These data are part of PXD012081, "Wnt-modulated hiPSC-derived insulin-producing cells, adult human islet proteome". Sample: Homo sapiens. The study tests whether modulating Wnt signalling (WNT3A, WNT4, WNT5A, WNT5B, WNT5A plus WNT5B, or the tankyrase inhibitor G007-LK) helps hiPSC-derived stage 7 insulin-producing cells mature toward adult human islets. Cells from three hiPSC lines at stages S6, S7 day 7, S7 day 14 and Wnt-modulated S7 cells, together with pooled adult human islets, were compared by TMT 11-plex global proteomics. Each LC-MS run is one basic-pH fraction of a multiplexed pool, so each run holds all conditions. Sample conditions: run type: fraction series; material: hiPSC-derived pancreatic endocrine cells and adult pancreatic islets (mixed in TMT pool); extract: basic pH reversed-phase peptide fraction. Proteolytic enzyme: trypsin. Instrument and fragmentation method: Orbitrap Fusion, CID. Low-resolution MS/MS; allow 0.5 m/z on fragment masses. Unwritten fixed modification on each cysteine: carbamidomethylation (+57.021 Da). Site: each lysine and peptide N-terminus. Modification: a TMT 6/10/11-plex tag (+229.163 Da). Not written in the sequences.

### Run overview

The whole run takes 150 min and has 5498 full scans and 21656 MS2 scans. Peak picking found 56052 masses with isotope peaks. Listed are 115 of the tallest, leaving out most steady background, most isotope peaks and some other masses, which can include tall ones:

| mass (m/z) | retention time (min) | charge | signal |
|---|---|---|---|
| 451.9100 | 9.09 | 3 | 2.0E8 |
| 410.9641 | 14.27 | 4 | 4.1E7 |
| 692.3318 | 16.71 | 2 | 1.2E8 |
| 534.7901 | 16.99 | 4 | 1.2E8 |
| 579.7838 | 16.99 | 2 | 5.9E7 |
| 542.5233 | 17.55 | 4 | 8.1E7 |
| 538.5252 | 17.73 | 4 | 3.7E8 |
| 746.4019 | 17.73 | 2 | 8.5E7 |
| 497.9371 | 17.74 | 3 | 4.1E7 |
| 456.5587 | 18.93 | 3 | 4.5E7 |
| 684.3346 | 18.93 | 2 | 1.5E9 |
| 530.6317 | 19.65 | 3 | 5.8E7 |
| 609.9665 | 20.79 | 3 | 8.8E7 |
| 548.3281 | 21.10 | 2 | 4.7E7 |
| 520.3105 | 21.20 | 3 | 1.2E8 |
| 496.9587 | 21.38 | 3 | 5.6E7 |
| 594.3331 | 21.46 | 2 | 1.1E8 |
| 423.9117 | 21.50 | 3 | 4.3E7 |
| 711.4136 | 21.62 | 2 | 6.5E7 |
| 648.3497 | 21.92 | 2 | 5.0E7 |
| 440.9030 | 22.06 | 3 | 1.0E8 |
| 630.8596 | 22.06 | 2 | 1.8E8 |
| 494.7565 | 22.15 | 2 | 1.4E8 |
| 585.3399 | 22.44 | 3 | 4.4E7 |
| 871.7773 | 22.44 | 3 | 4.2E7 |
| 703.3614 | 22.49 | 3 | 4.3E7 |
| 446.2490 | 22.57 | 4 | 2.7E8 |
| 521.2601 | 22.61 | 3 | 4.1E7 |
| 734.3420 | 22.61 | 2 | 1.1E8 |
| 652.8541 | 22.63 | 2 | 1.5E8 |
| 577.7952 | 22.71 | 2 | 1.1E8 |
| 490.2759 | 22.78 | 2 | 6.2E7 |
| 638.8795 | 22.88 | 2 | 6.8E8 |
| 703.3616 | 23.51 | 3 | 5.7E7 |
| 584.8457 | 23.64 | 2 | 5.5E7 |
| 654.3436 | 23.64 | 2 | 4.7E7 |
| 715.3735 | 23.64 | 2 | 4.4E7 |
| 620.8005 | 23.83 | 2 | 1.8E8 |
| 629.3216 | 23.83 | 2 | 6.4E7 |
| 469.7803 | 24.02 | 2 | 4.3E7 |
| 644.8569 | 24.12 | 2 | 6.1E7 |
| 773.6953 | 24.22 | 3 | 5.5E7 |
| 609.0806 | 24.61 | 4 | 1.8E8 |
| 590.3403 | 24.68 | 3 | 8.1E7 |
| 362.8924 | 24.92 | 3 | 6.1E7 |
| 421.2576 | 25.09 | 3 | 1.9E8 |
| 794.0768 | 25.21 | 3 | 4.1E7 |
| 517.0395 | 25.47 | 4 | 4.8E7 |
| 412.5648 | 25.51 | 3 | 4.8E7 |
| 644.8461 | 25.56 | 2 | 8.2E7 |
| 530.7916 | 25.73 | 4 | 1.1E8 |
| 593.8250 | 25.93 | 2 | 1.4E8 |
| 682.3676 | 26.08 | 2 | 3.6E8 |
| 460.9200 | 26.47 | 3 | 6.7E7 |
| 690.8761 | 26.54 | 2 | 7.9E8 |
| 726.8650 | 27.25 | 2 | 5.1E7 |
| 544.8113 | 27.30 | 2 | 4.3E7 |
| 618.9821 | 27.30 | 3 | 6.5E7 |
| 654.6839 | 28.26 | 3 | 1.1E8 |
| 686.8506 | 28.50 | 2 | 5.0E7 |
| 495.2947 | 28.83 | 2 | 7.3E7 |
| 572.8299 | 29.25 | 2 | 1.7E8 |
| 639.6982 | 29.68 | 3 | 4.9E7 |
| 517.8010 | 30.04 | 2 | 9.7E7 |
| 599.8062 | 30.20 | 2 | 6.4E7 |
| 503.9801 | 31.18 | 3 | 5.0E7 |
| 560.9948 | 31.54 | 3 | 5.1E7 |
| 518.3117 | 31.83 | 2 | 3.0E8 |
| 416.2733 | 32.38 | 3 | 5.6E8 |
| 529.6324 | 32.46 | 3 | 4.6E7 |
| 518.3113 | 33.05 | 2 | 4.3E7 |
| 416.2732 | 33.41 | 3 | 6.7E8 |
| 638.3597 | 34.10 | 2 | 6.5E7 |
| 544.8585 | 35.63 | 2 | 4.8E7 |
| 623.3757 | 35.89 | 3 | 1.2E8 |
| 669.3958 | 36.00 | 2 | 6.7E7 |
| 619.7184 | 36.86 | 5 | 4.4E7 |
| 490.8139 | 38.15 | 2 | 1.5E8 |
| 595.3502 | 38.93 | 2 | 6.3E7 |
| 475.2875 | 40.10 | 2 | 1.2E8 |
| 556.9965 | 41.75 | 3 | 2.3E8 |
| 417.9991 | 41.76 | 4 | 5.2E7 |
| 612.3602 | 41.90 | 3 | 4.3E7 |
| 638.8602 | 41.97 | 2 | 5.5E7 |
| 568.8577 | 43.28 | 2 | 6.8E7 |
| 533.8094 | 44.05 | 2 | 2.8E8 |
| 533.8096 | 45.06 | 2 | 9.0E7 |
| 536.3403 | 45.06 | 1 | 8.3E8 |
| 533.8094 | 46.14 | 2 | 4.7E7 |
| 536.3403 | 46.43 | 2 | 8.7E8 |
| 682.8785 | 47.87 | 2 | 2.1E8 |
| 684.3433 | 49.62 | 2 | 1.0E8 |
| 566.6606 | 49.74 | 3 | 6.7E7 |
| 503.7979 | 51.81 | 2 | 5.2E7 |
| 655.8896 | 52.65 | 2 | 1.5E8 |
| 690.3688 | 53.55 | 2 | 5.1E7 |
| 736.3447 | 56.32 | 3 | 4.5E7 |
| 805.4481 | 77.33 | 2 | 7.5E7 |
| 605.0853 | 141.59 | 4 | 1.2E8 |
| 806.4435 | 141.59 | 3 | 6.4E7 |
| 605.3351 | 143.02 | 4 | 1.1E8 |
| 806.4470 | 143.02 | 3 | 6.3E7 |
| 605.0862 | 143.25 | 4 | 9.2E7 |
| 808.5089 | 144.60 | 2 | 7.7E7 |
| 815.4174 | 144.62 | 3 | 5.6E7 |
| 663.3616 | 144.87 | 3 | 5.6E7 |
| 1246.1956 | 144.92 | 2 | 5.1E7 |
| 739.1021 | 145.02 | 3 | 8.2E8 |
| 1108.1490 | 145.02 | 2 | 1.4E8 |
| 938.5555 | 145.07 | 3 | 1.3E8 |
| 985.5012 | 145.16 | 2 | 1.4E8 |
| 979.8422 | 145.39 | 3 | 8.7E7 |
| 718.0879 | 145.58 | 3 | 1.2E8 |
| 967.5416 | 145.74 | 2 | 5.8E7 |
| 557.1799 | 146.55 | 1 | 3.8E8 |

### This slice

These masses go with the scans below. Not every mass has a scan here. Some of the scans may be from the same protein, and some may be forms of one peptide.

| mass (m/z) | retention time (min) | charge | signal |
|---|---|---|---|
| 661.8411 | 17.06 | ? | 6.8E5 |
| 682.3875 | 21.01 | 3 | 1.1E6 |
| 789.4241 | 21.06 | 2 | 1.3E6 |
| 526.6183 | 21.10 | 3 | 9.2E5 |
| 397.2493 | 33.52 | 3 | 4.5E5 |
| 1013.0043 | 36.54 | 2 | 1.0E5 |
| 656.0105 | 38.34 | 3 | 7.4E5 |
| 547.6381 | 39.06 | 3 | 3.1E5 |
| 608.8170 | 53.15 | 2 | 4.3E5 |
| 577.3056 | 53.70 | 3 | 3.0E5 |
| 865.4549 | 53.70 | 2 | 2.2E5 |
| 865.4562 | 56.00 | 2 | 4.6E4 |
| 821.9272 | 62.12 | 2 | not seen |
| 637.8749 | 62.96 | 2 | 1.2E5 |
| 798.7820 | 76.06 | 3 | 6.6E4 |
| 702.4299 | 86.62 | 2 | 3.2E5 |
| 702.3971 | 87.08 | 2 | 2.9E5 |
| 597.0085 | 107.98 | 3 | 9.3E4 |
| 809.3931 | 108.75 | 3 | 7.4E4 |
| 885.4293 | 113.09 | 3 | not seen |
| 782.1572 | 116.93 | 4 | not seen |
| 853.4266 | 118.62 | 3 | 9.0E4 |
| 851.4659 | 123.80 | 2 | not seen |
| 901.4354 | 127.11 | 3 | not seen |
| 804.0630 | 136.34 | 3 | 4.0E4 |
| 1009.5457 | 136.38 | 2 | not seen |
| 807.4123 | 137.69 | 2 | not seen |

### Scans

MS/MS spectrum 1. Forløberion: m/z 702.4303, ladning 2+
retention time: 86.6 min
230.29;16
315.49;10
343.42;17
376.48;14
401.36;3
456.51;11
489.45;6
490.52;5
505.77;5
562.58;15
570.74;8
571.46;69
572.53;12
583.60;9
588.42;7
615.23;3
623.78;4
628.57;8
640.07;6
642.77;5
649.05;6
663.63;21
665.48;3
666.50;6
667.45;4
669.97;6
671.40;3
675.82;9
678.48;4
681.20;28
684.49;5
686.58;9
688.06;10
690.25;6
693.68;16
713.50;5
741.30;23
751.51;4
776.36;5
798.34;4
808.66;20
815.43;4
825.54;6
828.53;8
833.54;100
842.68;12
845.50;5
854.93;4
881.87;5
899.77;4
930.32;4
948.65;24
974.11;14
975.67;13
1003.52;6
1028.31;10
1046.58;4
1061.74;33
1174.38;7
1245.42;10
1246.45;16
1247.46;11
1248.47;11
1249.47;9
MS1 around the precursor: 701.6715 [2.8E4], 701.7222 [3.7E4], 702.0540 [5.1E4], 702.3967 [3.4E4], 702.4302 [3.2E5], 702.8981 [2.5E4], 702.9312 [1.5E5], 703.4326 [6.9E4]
Candidate sequences:
1. IIDGLTGEK 0.99
Ions assigned: {"376.48": "y1", "562.58": "y3", "663.63": "y4", "833.54": "y6", "948.65": "y7", "1061.74": "y8", "343.42": "b1", "456.51": "b2", "571.46": "b3", "628.57": "b4", "842.68": "b6", "899.77": "b7", "315.49": "a1", "693.68": "precursor-H2O^2+", "572.53": "b3 13C"}

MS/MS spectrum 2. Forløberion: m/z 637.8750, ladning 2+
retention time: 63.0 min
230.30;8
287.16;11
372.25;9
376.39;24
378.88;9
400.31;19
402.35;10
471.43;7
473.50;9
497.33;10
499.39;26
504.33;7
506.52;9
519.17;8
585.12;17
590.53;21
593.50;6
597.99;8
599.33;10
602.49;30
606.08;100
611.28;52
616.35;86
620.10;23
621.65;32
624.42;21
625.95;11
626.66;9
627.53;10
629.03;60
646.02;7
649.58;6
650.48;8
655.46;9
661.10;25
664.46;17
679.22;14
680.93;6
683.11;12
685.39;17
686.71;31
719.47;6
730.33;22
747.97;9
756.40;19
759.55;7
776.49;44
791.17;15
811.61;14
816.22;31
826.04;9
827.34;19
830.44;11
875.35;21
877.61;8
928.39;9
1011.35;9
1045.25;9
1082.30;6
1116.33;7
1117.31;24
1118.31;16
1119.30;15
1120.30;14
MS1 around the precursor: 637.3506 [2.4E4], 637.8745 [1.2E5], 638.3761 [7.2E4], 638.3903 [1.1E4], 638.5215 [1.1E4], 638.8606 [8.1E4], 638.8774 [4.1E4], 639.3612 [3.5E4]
Candidate sequences:
1. GLVWAATTAR 0.99
Ions assigned: {"519.17": "y5", "590.53": "y6", "776.49": "y7", "875.35": "y8", "287.16": "b1", "400.31": "b2", "499.39": "b3", "685.39": "b4", "756.40": "b5", "827.34": "b6", "928.39": "b7", "759.55": "y7-NH3", "372.25": "a2", "471.43": "a3", "629.03": "precursor-H2O^2+"}

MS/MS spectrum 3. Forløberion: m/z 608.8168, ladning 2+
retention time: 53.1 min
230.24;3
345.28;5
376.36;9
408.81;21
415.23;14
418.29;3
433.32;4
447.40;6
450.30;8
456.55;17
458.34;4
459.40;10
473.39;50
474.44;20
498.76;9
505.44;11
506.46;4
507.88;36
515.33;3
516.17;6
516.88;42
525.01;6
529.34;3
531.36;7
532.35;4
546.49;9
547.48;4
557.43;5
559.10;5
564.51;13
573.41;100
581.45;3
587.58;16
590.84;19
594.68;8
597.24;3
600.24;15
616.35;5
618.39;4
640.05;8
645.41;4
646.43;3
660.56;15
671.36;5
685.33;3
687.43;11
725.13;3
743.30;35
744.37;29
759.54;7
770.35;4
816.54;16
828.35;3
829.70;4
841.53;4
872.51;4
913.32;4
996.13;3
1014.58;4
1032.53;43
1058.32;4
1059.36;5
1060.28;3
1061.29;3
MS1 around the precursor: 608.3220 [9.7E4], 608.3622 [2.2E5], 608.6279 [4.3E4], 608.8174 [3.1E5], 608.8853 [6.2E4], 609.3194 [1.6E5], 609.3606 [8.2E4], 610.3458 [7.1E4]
Candidate sequences:
1. NEGDLFHR 0.50
Ions assigned: {"459.40": "y3", "687.43": "y5", "473.39": "b2", "645.41": "b4", "1014.58": "a7", "600.24": "precursor-H2O^2+", "474.44": "b2 13C"}

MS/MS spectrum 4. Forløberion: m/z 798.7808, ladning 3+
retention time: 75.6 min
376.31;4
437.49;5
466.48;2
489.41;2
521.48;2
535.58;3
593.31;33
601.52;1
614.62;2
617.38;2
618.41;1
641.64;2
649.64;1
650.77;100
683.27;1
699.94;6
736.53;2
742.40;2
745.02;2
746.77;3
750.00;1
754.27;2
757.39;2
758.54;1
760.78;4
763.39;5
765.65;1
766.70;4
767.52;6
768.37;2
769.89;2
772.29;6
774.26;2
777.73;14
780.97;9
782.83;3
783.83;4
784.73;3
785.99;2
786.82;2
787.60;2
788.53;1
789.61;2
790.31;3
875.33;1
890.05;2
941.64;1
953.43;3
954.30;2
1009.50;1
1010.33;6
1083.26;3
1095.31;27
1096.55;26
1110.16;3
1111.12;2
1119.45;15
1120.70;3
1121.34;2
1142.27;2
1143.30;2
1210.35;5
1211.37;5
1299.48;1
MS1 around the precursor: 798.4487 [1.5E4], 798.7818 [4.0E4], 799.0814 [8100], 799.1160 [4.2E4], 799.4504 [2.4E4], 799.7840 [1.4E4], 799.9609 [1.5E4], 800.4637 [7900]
Candidate sequences:
1. GAASKPVDDPSMYQLK 0.99
Ions assigned: {"376.31": "y1", "489.41": "y2", "617.38": "y3", "1095.31": "y7", "593.31": "b8^2+", "650.77": "b9^2+", "742.40": "b11^2+", "763.39": "y4-NH3"}

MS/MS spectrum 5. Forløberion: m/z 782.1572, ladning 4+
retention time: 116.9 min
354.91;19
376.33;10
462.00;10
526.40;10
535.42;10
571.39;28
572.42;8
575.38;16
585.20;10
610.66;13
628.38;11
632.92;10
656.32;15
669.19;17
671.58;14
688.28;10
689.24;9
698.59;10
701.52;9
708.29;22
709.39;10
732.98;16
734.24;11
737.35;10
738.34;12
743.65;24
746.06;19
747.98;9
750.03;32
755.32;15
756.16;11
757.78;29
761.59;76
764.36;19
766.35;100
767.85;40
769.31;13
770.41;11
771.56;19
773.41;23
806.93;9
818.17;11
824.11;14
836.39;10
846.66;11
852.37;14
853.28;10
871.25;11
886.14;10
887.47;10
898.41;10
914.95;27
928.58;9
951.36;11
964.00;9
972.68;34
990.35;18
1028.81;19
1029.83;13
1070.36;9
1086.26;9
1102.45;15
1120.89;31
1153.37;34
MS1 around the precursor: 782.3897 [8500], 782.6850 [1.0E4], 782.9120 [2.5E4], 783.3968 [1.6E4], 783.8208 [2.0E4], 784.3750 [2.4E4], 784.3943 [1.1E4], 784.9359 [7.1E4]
Candidate sequences:
1. ILDHLTM(+15.99)IDNKNESELEAHLCR 0.99
Ions assigned: {"585.20": "y4", "656.32": "y5", "898.41": "y7", "914.95": "y13^2+", "972.68": "y14^2+", "1102.45": "y16^2+", "1153.37": "y17^2+", "571.39": "b3", "708.29": "b4", "354.91": "b4^2+", "462.00": "b6^2+", "535.42": "b7^2+", "572.42": "b3 13C", "709.39": "b4 13C"}

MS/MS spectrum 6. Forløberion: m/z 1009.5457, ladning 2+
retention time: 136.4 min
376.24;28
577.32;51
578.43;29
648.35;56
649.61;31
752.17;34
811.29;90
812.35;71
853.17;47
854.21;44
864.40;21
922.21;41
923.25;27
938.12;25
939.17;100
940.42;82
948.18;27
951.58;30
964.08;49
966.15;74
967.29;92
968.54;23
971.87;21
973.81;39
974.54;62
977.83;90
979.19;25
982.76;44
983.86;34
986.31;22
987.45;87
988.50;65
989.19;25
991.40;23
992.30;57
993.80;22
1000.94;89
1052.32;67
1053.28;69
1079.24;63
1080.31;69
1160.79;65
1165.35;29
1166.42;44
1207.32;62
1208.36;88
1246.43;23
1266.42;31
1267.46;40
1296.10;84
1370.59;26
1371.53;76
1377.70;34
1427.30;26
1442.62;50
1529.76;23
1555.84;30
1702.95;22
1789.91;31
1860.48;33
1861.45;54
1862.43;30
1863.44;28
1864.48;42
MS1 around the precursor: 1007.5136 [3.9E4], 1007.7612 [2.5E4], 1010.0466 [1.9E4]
Candidate sequences:
1. SFCQTLLQYASNK 0.99
Ions assigned: {"376.24": "y1", "577.32": "y3", "648.35": "y4", "811.29": "y5", "939.17": "y6", "1052.32": "y7", "1165.35": "y8", "1266.42": "y9", "752.17": "b4", "853.17": "b5", "966.15": "b6", "1079.24": "b7", "1207.32": "b8", "1370.59": "b9", "948.18": "b6-H2O"}

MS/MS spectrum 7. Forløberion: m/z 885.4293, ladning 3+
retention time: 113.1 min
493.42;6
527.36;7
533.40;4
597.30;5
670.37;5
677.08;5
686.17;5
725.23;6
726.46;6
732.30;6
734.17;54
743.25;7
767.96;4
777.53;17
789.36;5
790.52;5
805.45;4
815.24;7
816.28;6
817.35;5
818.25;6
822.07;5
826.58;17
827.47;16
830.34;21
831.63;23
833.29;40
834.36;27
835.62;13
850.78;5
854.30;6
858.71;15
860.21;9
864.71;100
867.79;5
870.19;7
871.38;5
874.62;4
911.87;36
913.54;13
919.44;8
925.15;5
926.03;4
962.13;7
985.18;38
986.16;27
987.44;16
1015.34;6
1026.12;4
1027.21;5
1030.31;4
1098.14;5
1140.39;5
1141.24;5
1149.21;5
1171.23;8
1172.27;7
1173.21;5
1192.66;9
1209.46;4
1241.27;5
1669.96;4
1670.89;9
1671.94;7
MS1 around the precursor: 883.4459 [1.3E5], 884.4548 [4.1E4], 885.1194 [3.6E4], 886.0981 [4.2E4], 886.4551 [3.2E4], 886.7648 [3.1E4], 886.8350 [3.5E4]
Candidate sequences:
1. QFNLTPPICEQAEYHM(+15.99)FQR 0.90
Ions assigned: {"597.30": "y4", "734.17": "y5", "911.87": "y14^2+", "962.13": "y15^2+", "1149.21": "y18^2+", "732.30": "b4", "833.29": "b5", "913.54": "b6-NH3", "834.36": "b5 13C"}

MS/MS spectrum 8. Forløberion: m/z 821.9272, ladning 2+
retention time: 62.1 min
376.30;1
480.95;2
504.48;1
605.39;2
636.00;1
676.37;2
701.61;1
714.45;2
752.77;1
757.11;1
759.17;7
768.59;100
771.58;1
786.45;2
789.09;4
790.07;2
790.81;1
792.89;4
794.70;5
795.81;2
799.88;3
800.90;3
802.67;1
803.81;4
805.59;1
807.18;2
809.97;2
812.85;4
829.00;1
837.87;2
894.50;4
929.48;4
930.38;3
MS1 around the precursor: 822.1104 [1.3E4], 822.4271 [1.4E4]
Candidate sequences: no reliable match

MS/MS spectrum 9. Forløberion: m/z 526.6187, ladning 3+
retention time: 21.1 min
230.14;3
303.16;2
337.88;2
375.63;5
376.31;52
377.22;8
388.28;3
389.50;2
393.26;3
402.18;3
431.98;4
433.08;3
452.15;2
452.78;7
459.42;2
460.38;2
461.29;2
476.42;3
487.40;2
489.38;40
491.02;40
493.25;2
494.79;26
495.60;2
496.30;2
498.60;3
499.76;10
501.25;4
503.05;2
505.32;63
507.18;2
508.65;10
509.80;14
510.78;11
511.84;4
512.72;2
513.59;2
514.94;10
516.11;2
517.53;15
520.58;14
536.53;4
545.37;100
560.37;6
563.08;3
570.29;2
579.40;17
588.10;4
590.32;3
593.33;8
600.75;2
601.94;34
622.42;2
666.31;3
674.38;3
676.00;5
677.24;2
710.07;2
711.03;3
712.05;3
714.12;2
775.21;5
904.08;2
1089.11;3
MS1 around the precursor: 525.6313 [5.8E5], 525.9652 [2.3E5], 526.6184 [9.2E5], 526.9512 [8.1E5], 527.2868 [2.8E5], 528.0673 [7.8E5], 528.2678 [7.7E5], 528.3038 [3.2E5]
Candidate sequences:
1. ACEGQENAIK 0.99
Ions assigned: {"376.31": "y1", "489.38": "y2", "560.37": "y3", "674.38": "y4", "402.18": "y5^2+", "494.79": "y7^2+", "590.32": "b3", "775.21": "b5", "388.28": "b5^2+", "452.78": "b6^2+", "509.80": "b7^2+", "545.37": "b8^2+", "601.94": "b9^2+", "520.58": "precursor-H2O^3+", "377.22": "y1 13C"}

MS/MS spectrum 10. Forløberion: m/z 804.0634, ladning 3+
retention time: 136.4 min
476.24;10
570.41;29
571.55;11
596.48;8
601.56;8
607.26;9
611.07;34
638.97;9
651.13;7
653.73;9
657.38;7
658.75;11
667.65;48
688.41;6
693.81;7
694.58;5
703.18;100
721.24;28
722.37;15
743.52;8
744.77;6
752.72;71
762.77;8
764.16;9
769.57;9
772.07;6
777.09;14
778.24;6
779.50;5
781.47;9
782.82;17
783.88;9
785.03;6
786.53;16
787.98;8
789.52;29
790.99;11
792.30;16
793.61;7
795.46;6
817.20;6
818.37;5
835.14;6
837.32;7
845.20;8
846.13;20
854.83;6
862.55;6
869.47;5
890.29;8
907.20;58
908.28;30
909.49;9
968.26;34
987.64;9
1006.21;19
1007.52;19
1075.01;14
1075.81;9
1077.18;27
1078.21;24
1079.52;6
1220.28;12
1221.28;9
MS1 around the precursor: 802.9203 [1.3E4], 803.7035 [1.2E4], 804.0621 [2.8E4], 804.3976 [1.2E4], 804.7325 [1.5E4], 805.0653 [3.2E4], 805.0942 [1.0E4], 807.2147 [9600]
Candidate sequences:
1. QLVSCSSDGGIAVWNMDVSR 0.99
Ions assigned: {"476.24": "y4", "607.26": "y5", "721.24": "y6", "907.20": "y7", "1006.21": "y8", "1077.18": "y9", "657.38": "b4", "817.20": "b5", "1220.28": "b10", "611.07": "b10^2+", "667.65": "b11^2+", "703.18": "b12^2+", "752.72": "b13^2+", "845.20": "b14^2+", "968.26": "b16^2+", "1075.01": "b18^2+", "601.56": "b10-H2O^2+", "693.81": "b12-H2O^2+", "722.37": "y6 13C", "908.28": "y7 13C", "1221.28": "b10 13C"}

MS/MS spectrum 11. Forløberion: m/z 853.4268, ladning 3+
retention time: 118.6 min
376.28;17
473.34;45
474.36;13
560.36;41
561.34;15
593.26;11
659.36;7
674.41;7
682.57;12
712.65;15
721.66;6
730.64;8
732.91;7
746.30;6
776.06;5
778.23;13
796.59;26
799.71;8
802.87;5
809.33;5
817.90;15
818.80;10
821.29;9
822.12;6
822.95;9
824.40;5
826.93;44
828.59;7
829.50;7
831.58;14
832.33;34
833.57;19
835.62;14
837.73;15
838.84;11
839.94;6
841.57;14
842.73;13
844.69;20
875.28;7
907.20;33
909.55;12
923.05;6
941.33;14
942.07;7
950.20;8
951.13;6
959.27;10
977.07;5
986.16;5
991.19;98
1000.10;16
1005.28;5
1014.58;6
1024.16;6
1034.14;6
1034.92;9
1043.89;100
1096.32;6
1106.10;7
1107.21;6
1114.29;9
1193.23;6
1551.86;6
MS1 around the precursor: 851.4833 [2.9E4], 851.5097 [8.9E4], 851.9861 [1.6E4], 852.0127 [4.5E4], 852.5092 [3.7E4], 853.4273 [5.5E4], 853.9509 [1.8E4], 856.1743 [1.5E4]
Candidate sequences:
1. FGLEGDEESTM(+15.99)LEESVSPK 0.90
Ions assigned: {"376.28": "y1", "473.34": "y2", "560.36": "y3", "659.36": "y4", "746.30": "y5", "721.66": "b11^2+", "778.23": "b12^2+", "907.20": "b14^2+", "1000.10": "b16^2+", "1043.89": "b17^2+", "674.41": "y10-H2O^2+", "712.65": "b11-H2O^2+", "991.19": "b16-H2O^2+", "474.36": "y2 13C", "561.34": "y3 13C"}

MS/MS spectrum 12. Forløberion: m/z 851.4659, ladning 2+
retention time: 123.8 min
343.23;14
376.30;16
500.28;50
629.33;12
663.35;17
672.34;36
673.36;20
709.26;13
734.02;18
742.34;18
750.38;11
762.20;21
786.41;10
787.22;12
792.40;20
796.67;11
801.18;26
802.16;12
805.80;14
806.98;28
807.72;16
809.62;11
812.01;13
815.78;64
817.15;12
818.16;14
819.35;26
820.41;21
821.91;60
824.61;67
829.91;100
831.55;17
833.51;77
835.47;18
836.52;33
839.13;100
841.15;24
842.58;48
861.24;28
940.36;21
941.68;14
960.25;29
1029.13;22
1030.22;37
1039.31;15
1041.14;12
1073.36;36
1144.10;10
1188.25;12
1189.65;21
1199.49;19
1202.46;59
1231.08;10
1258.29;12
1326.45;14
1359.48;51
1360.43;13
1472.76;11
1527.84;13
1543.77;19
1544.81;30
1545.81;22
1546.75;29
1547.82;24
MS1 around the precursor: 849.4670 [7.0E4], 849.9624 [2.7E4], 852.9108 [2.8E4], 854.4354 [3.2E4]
Candidate sequences:
1. LCCVVVLEPVER 0.99
Ions assigned: {"500.28": "y4", "629.33": "y5", "742.34": "y6", "841.15": "y7", "940.36": "y8", "1039.31": "y9", "1199.49": "y10", "1359.48": "y11", "343.23": "b1", "663.35": "b3", "762.20": "b4", "861.24": "b5", "960.25": "b6", "1073.36": "b7", "1202.46": "b8", "842.58": "precursor-H2O^2+", "1360.43": "y11 13C"}

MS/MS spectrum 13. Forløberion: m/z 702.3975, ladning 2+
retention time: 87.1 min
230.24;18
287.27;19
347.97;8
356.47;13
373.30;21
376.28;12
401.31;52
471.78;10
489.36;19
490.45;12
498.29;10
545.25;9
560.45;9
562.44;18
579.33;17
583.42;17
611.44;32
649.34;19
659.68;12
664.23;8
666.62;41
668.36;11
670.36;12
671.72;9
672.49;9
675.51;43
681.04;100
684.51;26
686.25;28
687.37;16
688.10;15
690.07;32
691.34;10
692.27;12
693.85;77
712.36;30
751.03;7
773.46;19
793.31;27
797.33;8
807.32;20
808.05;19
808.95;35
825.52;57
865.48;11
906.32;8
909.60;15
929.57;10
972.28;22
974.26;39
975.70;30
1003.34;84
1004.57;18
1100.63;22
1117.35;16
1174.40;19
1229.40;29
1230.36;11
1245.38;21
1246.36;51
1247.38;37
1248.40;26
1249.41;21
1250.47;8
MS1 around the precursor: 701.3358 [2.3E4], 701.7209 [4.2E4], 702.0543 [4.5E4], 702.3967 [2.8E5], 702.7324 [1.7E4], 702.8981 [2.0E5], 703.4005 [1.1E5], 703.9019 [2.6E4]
Candidate sequences:
1. GNPITIFQER 0.99
Ions assigned: {"579.33": "y4", "692.27": "y5", "793.31": "y6", "906.32": "y7", "1003.34": "y8", "1117.35": "y9", "287.27": "b1", "401.31": "b2", "498.29": "b3", "611.44": "b4", "712.36": "b5", "825.52": "b6", "1100.63": "b8", "807.32": "b6-H2O", "373.30": "a2", "583.42": "a4", "797.33": "a6"}

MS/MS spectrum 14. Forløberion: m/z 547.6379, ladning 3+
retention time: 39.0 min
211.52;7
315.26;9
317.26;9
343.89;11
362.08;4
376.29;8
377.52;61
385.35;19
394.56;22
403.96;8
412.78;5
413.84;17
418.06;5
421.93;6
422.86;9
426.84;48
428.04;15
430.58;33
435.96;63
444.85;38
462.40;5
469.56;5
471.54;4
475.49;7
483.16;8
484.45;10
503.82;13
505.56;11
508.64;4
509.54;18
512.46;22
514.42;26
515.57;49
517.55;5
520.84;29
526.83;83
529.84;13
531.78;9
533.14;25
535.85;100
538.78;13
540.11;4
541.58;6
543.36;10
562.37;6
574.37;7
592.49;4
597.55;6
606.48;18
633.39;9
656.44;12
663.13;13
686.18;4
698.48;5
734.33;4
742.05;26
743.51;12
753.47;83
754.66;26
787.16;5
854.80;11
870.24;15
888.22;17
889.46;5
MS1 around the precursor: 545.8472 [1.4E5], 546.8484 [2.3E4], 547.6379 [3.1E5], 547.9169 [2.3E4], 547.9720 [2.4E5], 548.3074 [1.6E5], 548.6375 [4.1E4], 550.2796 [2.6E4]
Candidate sequences:
1. M(+15.99)HDGTTPLILAAR 0.99
Ions assigned: {"317.26": "y3", "430.58": "y4", "543.36": "y5", "656.44": "y6", "753.47": "y7", "377.52": "y7^2+", "854.80": "y8", "514.42": "b2", "315.26": "b3^2+", "343.89": "b4^2+", "394.56": "b5^2+", "444.85": "b6^2+", "606.48": "b9^2+", "663.13": "b10^2+", "698.48": "b11^2+", "734.33": "b12^2+", "469.56": "y9-H2O^2+", "435.96": "b6-H2O^2+", "484.45": "b7-H2O^2+", "597.55": "b9-H2O^2+", "754.66": "y7 13C"}

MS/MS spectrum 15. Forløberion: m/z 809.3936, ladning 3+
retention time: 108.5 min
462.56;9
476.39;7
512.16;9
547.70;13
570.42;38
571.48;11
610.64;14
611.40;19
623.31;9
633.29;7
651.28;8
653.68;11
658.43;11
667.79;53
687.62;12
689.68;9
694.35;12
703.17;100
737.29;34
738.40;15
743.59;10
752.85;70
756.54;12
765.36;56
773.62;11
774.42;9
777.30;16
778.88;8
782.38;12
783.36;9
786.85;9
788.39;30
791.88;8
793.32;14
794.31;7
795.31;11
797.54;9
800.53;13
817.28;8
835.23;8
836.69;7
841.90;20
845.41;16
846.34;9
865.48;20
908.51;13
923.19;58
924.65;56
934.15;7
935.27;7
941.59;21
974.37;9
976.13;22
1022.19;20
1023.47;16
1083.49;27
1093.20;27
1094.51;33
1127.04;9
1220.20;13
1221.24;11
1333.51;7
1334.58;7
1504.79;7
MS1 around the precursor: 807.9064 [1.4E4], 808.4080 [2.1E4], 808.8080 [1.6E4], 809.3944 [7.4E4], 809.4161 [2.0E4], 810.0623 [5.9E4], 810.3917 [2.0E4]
Compared with scan 10, this peptide measures about 15.99 Da heavier. Shared peaks include scan 10's b5, b10, b10^2+, b11^2+, b12^2+ and b14^2+. Moved by the same mass, divided by the ion's charge: that scan's b16^2+ to 976.13, y6 to 737.29, y7 to 923.19, y8 to 1022.19, y9 to 1093.20.
Candidate sequences:
1. QLVSCSSDGGIAVWNM(+15.99)DVSR 0.90
Ions assigned: {"737.29": "y6", "923.19": "y7", "1022.19": "y8", "1093.20": "y9", "570.42": "b3", "817.28": "b5", "1220.20": "b10", "610.64": "b10^2+", "1333.51": "b11", "667.79": "b11^2+", "703.17": "b12^2+", "845.41": "b14^2+", "976.13": "b16^2+", "974.37": "b7-NH3", "623.31": "y5 or y11-H2O^2+", "752.85": "b13^2+ or y14-H2O^2+", "571.48": "b3 13C", "738.40": "y6 13C", "1221.24": "b10 13C", "1334.58": "b11 13C"}

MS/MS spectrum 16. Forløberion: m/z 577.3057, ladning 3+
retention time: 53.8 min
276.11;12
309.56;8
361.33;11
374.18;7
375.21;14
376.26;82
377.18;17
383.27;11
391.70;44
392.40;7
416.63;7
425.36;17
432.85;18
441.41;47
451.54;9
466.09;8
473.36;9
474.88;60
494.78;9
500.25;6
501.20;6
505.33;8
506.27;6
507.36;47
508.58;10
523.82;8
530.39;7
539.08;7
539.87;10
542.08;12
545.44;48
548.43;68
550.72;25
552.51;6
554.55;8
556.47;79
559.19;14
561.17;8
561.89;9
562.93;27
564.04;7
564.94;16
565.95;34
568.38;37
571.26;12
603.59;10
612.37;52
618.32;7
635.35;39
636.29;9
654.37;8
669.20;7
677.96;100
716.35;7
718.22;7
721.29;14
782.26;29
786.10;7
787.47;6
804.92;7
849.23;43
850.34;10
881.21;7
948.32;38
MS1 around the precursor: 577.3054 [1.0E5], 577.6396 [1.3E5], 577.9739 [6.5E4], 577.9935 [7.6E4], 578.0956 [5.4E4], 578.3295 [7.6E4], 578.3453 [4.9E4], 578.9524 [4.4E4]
Candidate sequences:
1. ETNFQVM(+15.99)QMK 0.99
Ions assigned: {"376.26": "y1", "507.36": "y2", "635.35": "y3", "782.26": "y4", "391.70": "y4^2+", "881.21": "y5", "441.41": "y5^2+", "505.33": "y6^2+", "721.29": "b4", "849.23": "b5", "425.36": "b5^2+", "948.32": "b6", "474.88": "b6^2+", "548.43": "b7^2+", "612.37": "b8^2+", "677.96": "b9^2+", "618.32": "y3-NH3", "571.26": "precursor-H2O^3+", "377.18": "y1 13C", "636.29": "y3 13C", "850.34": "b5 13C"}

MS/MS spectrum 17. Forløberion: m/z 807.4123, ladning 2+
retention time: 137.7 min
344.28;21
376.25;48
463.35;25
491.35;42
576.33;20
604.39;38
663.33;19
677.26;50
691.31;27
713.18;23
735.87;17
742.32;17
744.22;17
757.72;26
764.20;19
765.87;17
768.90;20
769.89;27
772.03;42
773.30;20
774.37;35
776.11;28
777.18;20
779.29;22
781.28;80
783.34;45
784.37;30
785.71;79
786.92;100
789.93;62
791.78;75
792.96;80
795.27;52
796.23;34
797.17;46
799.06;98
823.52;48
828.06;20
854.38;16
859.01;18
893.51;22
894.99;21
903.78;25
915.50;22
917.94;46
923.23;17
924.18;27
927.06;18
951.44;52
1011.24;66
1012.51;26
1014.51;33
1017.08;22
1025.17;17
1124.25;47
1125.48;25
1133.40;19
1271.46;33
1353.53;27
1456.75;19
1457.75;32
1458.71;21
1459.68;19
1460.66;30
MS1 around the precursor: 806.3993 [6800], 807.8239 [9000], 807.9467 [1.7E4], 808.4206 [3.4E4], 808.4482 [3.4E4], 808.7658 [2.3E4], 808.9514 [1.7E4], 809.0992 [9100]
Candidate sequences: unidentified

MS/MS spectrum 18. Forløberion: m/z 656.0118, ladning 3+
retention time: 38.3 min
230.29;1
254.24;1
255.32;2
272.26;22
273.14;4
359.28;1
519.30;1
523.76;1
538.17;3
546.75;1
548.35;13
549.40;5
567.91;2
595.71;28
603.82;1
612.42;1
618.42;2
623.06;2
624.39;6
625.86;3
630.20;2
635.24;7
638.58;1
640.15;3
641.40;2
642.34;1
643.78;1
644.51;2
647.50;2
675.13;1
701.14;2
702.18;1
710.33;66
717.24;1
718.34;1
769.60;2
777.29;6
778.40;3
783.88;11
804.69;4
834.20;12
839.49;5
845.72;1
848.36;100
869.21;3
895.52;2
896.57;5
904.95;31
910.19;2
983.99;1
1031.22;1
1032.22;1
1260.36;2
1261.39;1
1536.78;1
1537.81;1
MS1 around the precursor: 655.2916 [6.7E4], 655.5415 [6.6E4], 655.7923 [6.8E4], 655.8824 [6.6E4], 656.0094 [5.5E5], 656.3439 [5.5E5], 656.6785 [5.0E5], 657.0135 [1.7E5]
Candidate sequences:
1. ECVVKDNDFEPR 0.98
Ions assigned: {"272.26": "y2", "548.35": "y4", "777.29": "y6", "804.69": "y11^2+", "618.42": "b3", "538.17": "b5^2+", "595.71": "b6^2+", "710.33": "b8^2+", "783.88": "b9^2+", "848.36": "b10^2+", "896.57": "b11^2+", "255.32": "y2-NH3", "549.40": "y4 13C", "778.40": "y6 13C"}

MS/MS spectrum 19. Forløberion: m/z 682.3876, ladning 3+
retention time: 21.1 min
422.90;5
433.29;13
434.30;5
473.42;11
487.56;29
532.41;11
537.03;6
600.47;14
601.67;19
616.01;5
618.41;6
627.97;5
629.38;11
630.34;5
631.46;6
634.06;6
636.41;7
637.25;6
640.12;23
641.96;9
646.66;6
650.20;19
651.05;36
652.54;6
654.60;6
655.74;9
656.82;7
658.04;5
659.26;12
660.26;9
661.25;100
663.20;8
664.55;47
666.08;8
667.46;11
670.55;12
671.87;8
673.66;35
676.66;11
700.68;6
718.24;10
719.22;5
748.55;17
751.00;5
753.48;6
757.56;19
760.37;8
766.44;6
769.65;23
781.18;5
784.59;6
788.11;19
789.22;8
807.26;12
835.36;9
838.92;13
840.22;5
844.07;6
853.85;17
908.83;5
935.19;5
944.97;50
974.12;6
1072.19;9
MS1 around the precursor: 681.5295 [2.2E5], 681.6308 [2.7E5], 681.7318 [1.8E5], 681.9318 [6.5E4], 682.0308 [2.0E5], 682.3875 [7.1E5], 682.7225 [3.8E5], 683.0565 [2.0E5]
Candidate sequences:
1. EKQEPEQGEVGK 0.99
Ions assigned: {"433.29": "y2", "532.41": "y3", "661.25": "y4", "718.24": "y5", "537.03": "y8^2+", "601.67": "y9^2+", "844.07": "y11^2+", "422.90": "b3^2+", "487.56": "b4^2+", "600.47": "b6^2+", "664.55": "b7^2+", "757.56": "b9^2+", "807.26": "b10^2+", "748.55": "b9-H2O^2+", "676.66": "precursor-H2O^3+", "434.30": "y2 13C", "719.22": "y5 13C"}

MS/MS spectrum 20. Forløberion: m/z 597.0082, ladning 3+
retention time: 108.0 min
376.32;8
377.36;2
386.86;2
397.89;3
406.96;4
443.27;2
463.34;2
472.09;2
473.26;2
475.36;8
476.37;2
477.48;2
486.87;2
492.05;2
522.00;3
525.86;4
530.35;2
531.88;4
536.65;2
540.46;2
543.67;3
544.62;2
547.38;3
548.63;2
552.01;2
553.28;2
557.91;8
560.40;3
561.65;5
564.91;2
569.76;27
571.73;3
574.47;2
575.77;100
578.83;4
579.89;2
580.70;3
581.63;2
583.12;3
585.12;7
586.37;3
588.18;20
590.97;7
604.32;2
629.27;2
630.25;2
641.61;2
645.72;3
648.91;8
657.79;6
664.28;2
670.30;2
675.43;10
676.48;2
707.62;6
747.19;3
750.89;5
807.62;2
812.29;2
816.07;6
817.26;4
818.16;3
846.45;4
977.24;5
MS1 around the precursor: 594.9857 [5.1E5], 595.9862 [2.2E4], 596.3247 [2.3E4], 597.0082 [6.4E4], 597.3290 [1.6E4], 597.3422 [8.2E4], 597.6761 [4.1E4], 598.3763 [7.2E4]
Candidate sequences:
1. M(+15.99)IQEVMHSLVK 0.99
Ions assigned: {"376.32": "y1", "475.36": "y2", "675.43": "y4", "846.45": "b5", "657.79": "b9^2+", "377.36": "y1 13C", "476.37": "y2 13C", "676.48": "y4 13C"}

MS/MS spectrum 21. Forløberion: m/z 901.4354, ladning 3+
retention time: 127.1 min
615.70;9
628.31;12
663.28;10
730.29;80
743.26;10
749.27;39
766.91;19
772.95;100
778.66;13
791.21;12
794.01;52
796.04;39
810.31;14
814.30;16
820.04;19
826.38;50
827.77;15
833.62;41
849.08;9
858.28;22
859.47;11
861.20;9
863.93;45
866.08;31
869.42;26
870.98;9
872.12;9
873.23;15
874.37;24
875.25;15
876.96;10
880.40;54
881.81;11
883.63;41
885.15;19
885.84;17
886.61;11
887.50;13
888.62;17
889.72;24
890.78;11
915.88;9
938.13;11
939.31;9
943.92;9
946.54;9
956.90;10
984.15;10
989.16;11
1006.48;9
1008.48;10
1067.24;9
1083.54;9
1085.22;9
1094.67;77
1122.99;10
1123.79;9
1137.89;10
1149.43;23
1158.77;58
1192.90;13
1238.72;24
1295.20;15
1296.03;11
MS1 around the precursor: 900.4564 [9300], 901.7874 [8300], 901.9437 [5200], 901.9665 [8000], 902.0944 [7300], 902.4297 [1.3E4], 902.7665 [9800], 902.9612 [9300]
Candidate sequences: no confident match

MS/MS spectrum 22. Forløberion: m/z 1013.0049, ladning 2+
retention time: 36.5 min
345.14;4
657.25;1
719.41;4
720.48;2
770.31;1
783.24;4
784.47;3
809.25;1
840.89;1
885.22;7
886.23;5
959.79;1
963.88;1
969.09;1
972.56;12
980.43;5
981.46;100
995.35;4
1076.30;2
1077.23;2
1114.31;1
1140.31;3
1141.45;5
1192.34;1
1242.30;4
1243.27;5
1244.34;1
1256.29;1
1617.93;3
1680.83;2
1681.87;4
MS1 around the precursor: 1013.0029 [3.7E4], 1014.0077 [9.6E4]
Candidate sequences:
1. DPSQIDNNEPYM(+15.99)K 0.90
Ions assigned: {"783.24": "y4", "1140.31": "y7", "345.14": "b1", "657.25": "b4", "770.31": "b5", "885.22": "b6", "1242.30": "b9", "981.46": "b7-H2O", "886.23": "b6 13C"}

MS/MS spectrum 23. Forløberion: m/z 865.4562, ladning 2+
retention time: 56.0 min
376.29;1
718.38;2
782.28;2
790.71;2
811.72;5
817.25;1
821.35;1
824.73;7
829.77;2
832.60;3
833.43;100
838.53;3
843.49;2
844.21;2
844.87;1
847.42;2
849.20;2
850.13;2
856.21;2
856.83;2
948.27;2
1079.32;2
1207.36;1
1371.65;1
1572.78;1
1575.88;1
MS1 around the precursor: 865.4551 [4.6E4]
Same neutral mass as scan 16, at another charge, but 2 min later. A modification may sit on another residue here, which would move the fragments between the two sites. The peaks in common include that scan's b5, b6 and y4.
Candidate sequences:
1. ETNFQVMQM(+15.99)K 0.85
Ions assigned: {"782.28": "y4", "849.20": "b5", "948.27": "b6", "1079.32": "b7", "1207.36": "b8"}

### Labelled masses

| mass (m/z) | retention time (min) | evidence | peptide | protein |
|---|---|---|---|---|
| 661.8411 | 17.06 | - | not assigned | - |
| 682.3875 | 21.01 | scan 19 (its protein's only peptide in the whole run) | EKQEPEQGEVGK | SLC38A10 (rests on one peptide) |
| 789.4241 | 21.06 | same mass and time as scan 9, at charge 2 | ACEGQENAIK | PCSK1 |
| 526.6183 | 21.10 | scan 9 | ACEGQENAIK | PCSK1 |
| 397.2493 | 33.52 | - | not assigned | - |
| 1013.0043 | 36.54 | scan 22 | DPSQIDNNEPYM(+15.99)K | EIF3I |
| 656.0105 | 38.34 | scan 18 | ECVVKDNDFEPR | PCSK1 |
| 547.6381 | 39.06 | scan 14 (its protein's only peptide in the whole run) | M(+15.99)HDGTTPLILAAR | NOTCH1 (rests on one peptide) |
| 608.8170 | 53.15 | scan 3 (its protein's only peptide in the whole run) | NEGDLFHR (uncertain) | DOCK4, if the peptide is right (rests on one peptide) |
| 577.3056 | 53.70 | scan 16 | ETNFQVM(+15.99)QMK | CKAP5 |
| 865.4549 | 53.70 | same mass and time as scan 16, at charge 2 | ETNFQVM(+15.99)QMK | CKAP5 |
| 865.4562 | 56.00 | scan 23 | ETNFQVMQM(+15.99)K | CKAP5 |
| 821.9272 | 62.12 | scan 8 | not assigned | - |
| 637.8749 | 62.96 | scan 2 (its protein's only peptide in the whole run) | GLVWAATTAR | SLC26A11 (rests on one peptide) |
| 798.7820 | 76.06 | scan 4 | GAASKPVDDPSMYQLK | TLN2 |
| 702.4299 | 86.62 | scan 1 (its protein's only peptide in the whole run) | IIDGLTGEK | VWA8 (rests on one peptide) |
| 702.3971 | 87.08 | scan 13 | GNPITIFQER | GAPDH |
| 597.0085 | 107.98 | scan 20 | M(+15.99)IQEVMHSLVK | EXOC2 |
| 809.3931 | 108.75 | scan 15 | QLVSCSSDGGIAVWNM(+15.99)DVSR | WDFY1 |
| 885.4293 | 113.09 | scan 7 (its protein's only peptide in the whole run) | QFNLTPPICEQAEYHM(+15.99)FQR | KCNAB2 (rests on one peptide) |
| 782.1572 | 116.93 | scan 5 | ILDHLTM(+15.99)IDNKNESELEAHLCR | CKAP5 |
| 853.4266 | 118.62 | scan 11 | FGLEGDEESTM(+15.99)LEESVSPK | TLN2 |
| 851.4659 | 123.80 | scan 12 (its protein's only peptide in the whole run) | LCCVVVLEPVER | PASK (rests on one peptide) |
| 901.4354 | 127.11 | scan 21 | not assigned | - |
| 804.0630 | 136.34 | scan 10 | QLVSCSSDGGIAVWNMDVSR | WDFY1 |
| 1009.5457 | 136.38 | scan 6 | SFCQTLLQYASNK | RLF |
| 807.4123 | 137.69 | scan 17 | not assigned | - |

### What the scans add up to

- Scans 4 and 11: 2 peptides of Talin-2 (TLN2, Q9Y4G6). These scans cover residues 412-430 and 2101-2116 of its 2542 residues.
- Scans 5, 16 and 23: 2 peptides of Cytoskeleton-associated protein 5 (CKAP5, Q14008). These scans cover residues 652-661 and 1775-1796 of its 2032 residues.
- Scans 9 and 18: 2 peptides of Neuroendocrine convertase 1 (PCSK1, P29120). These scans cover residues 466-477 and 493-502 of its 753 residues.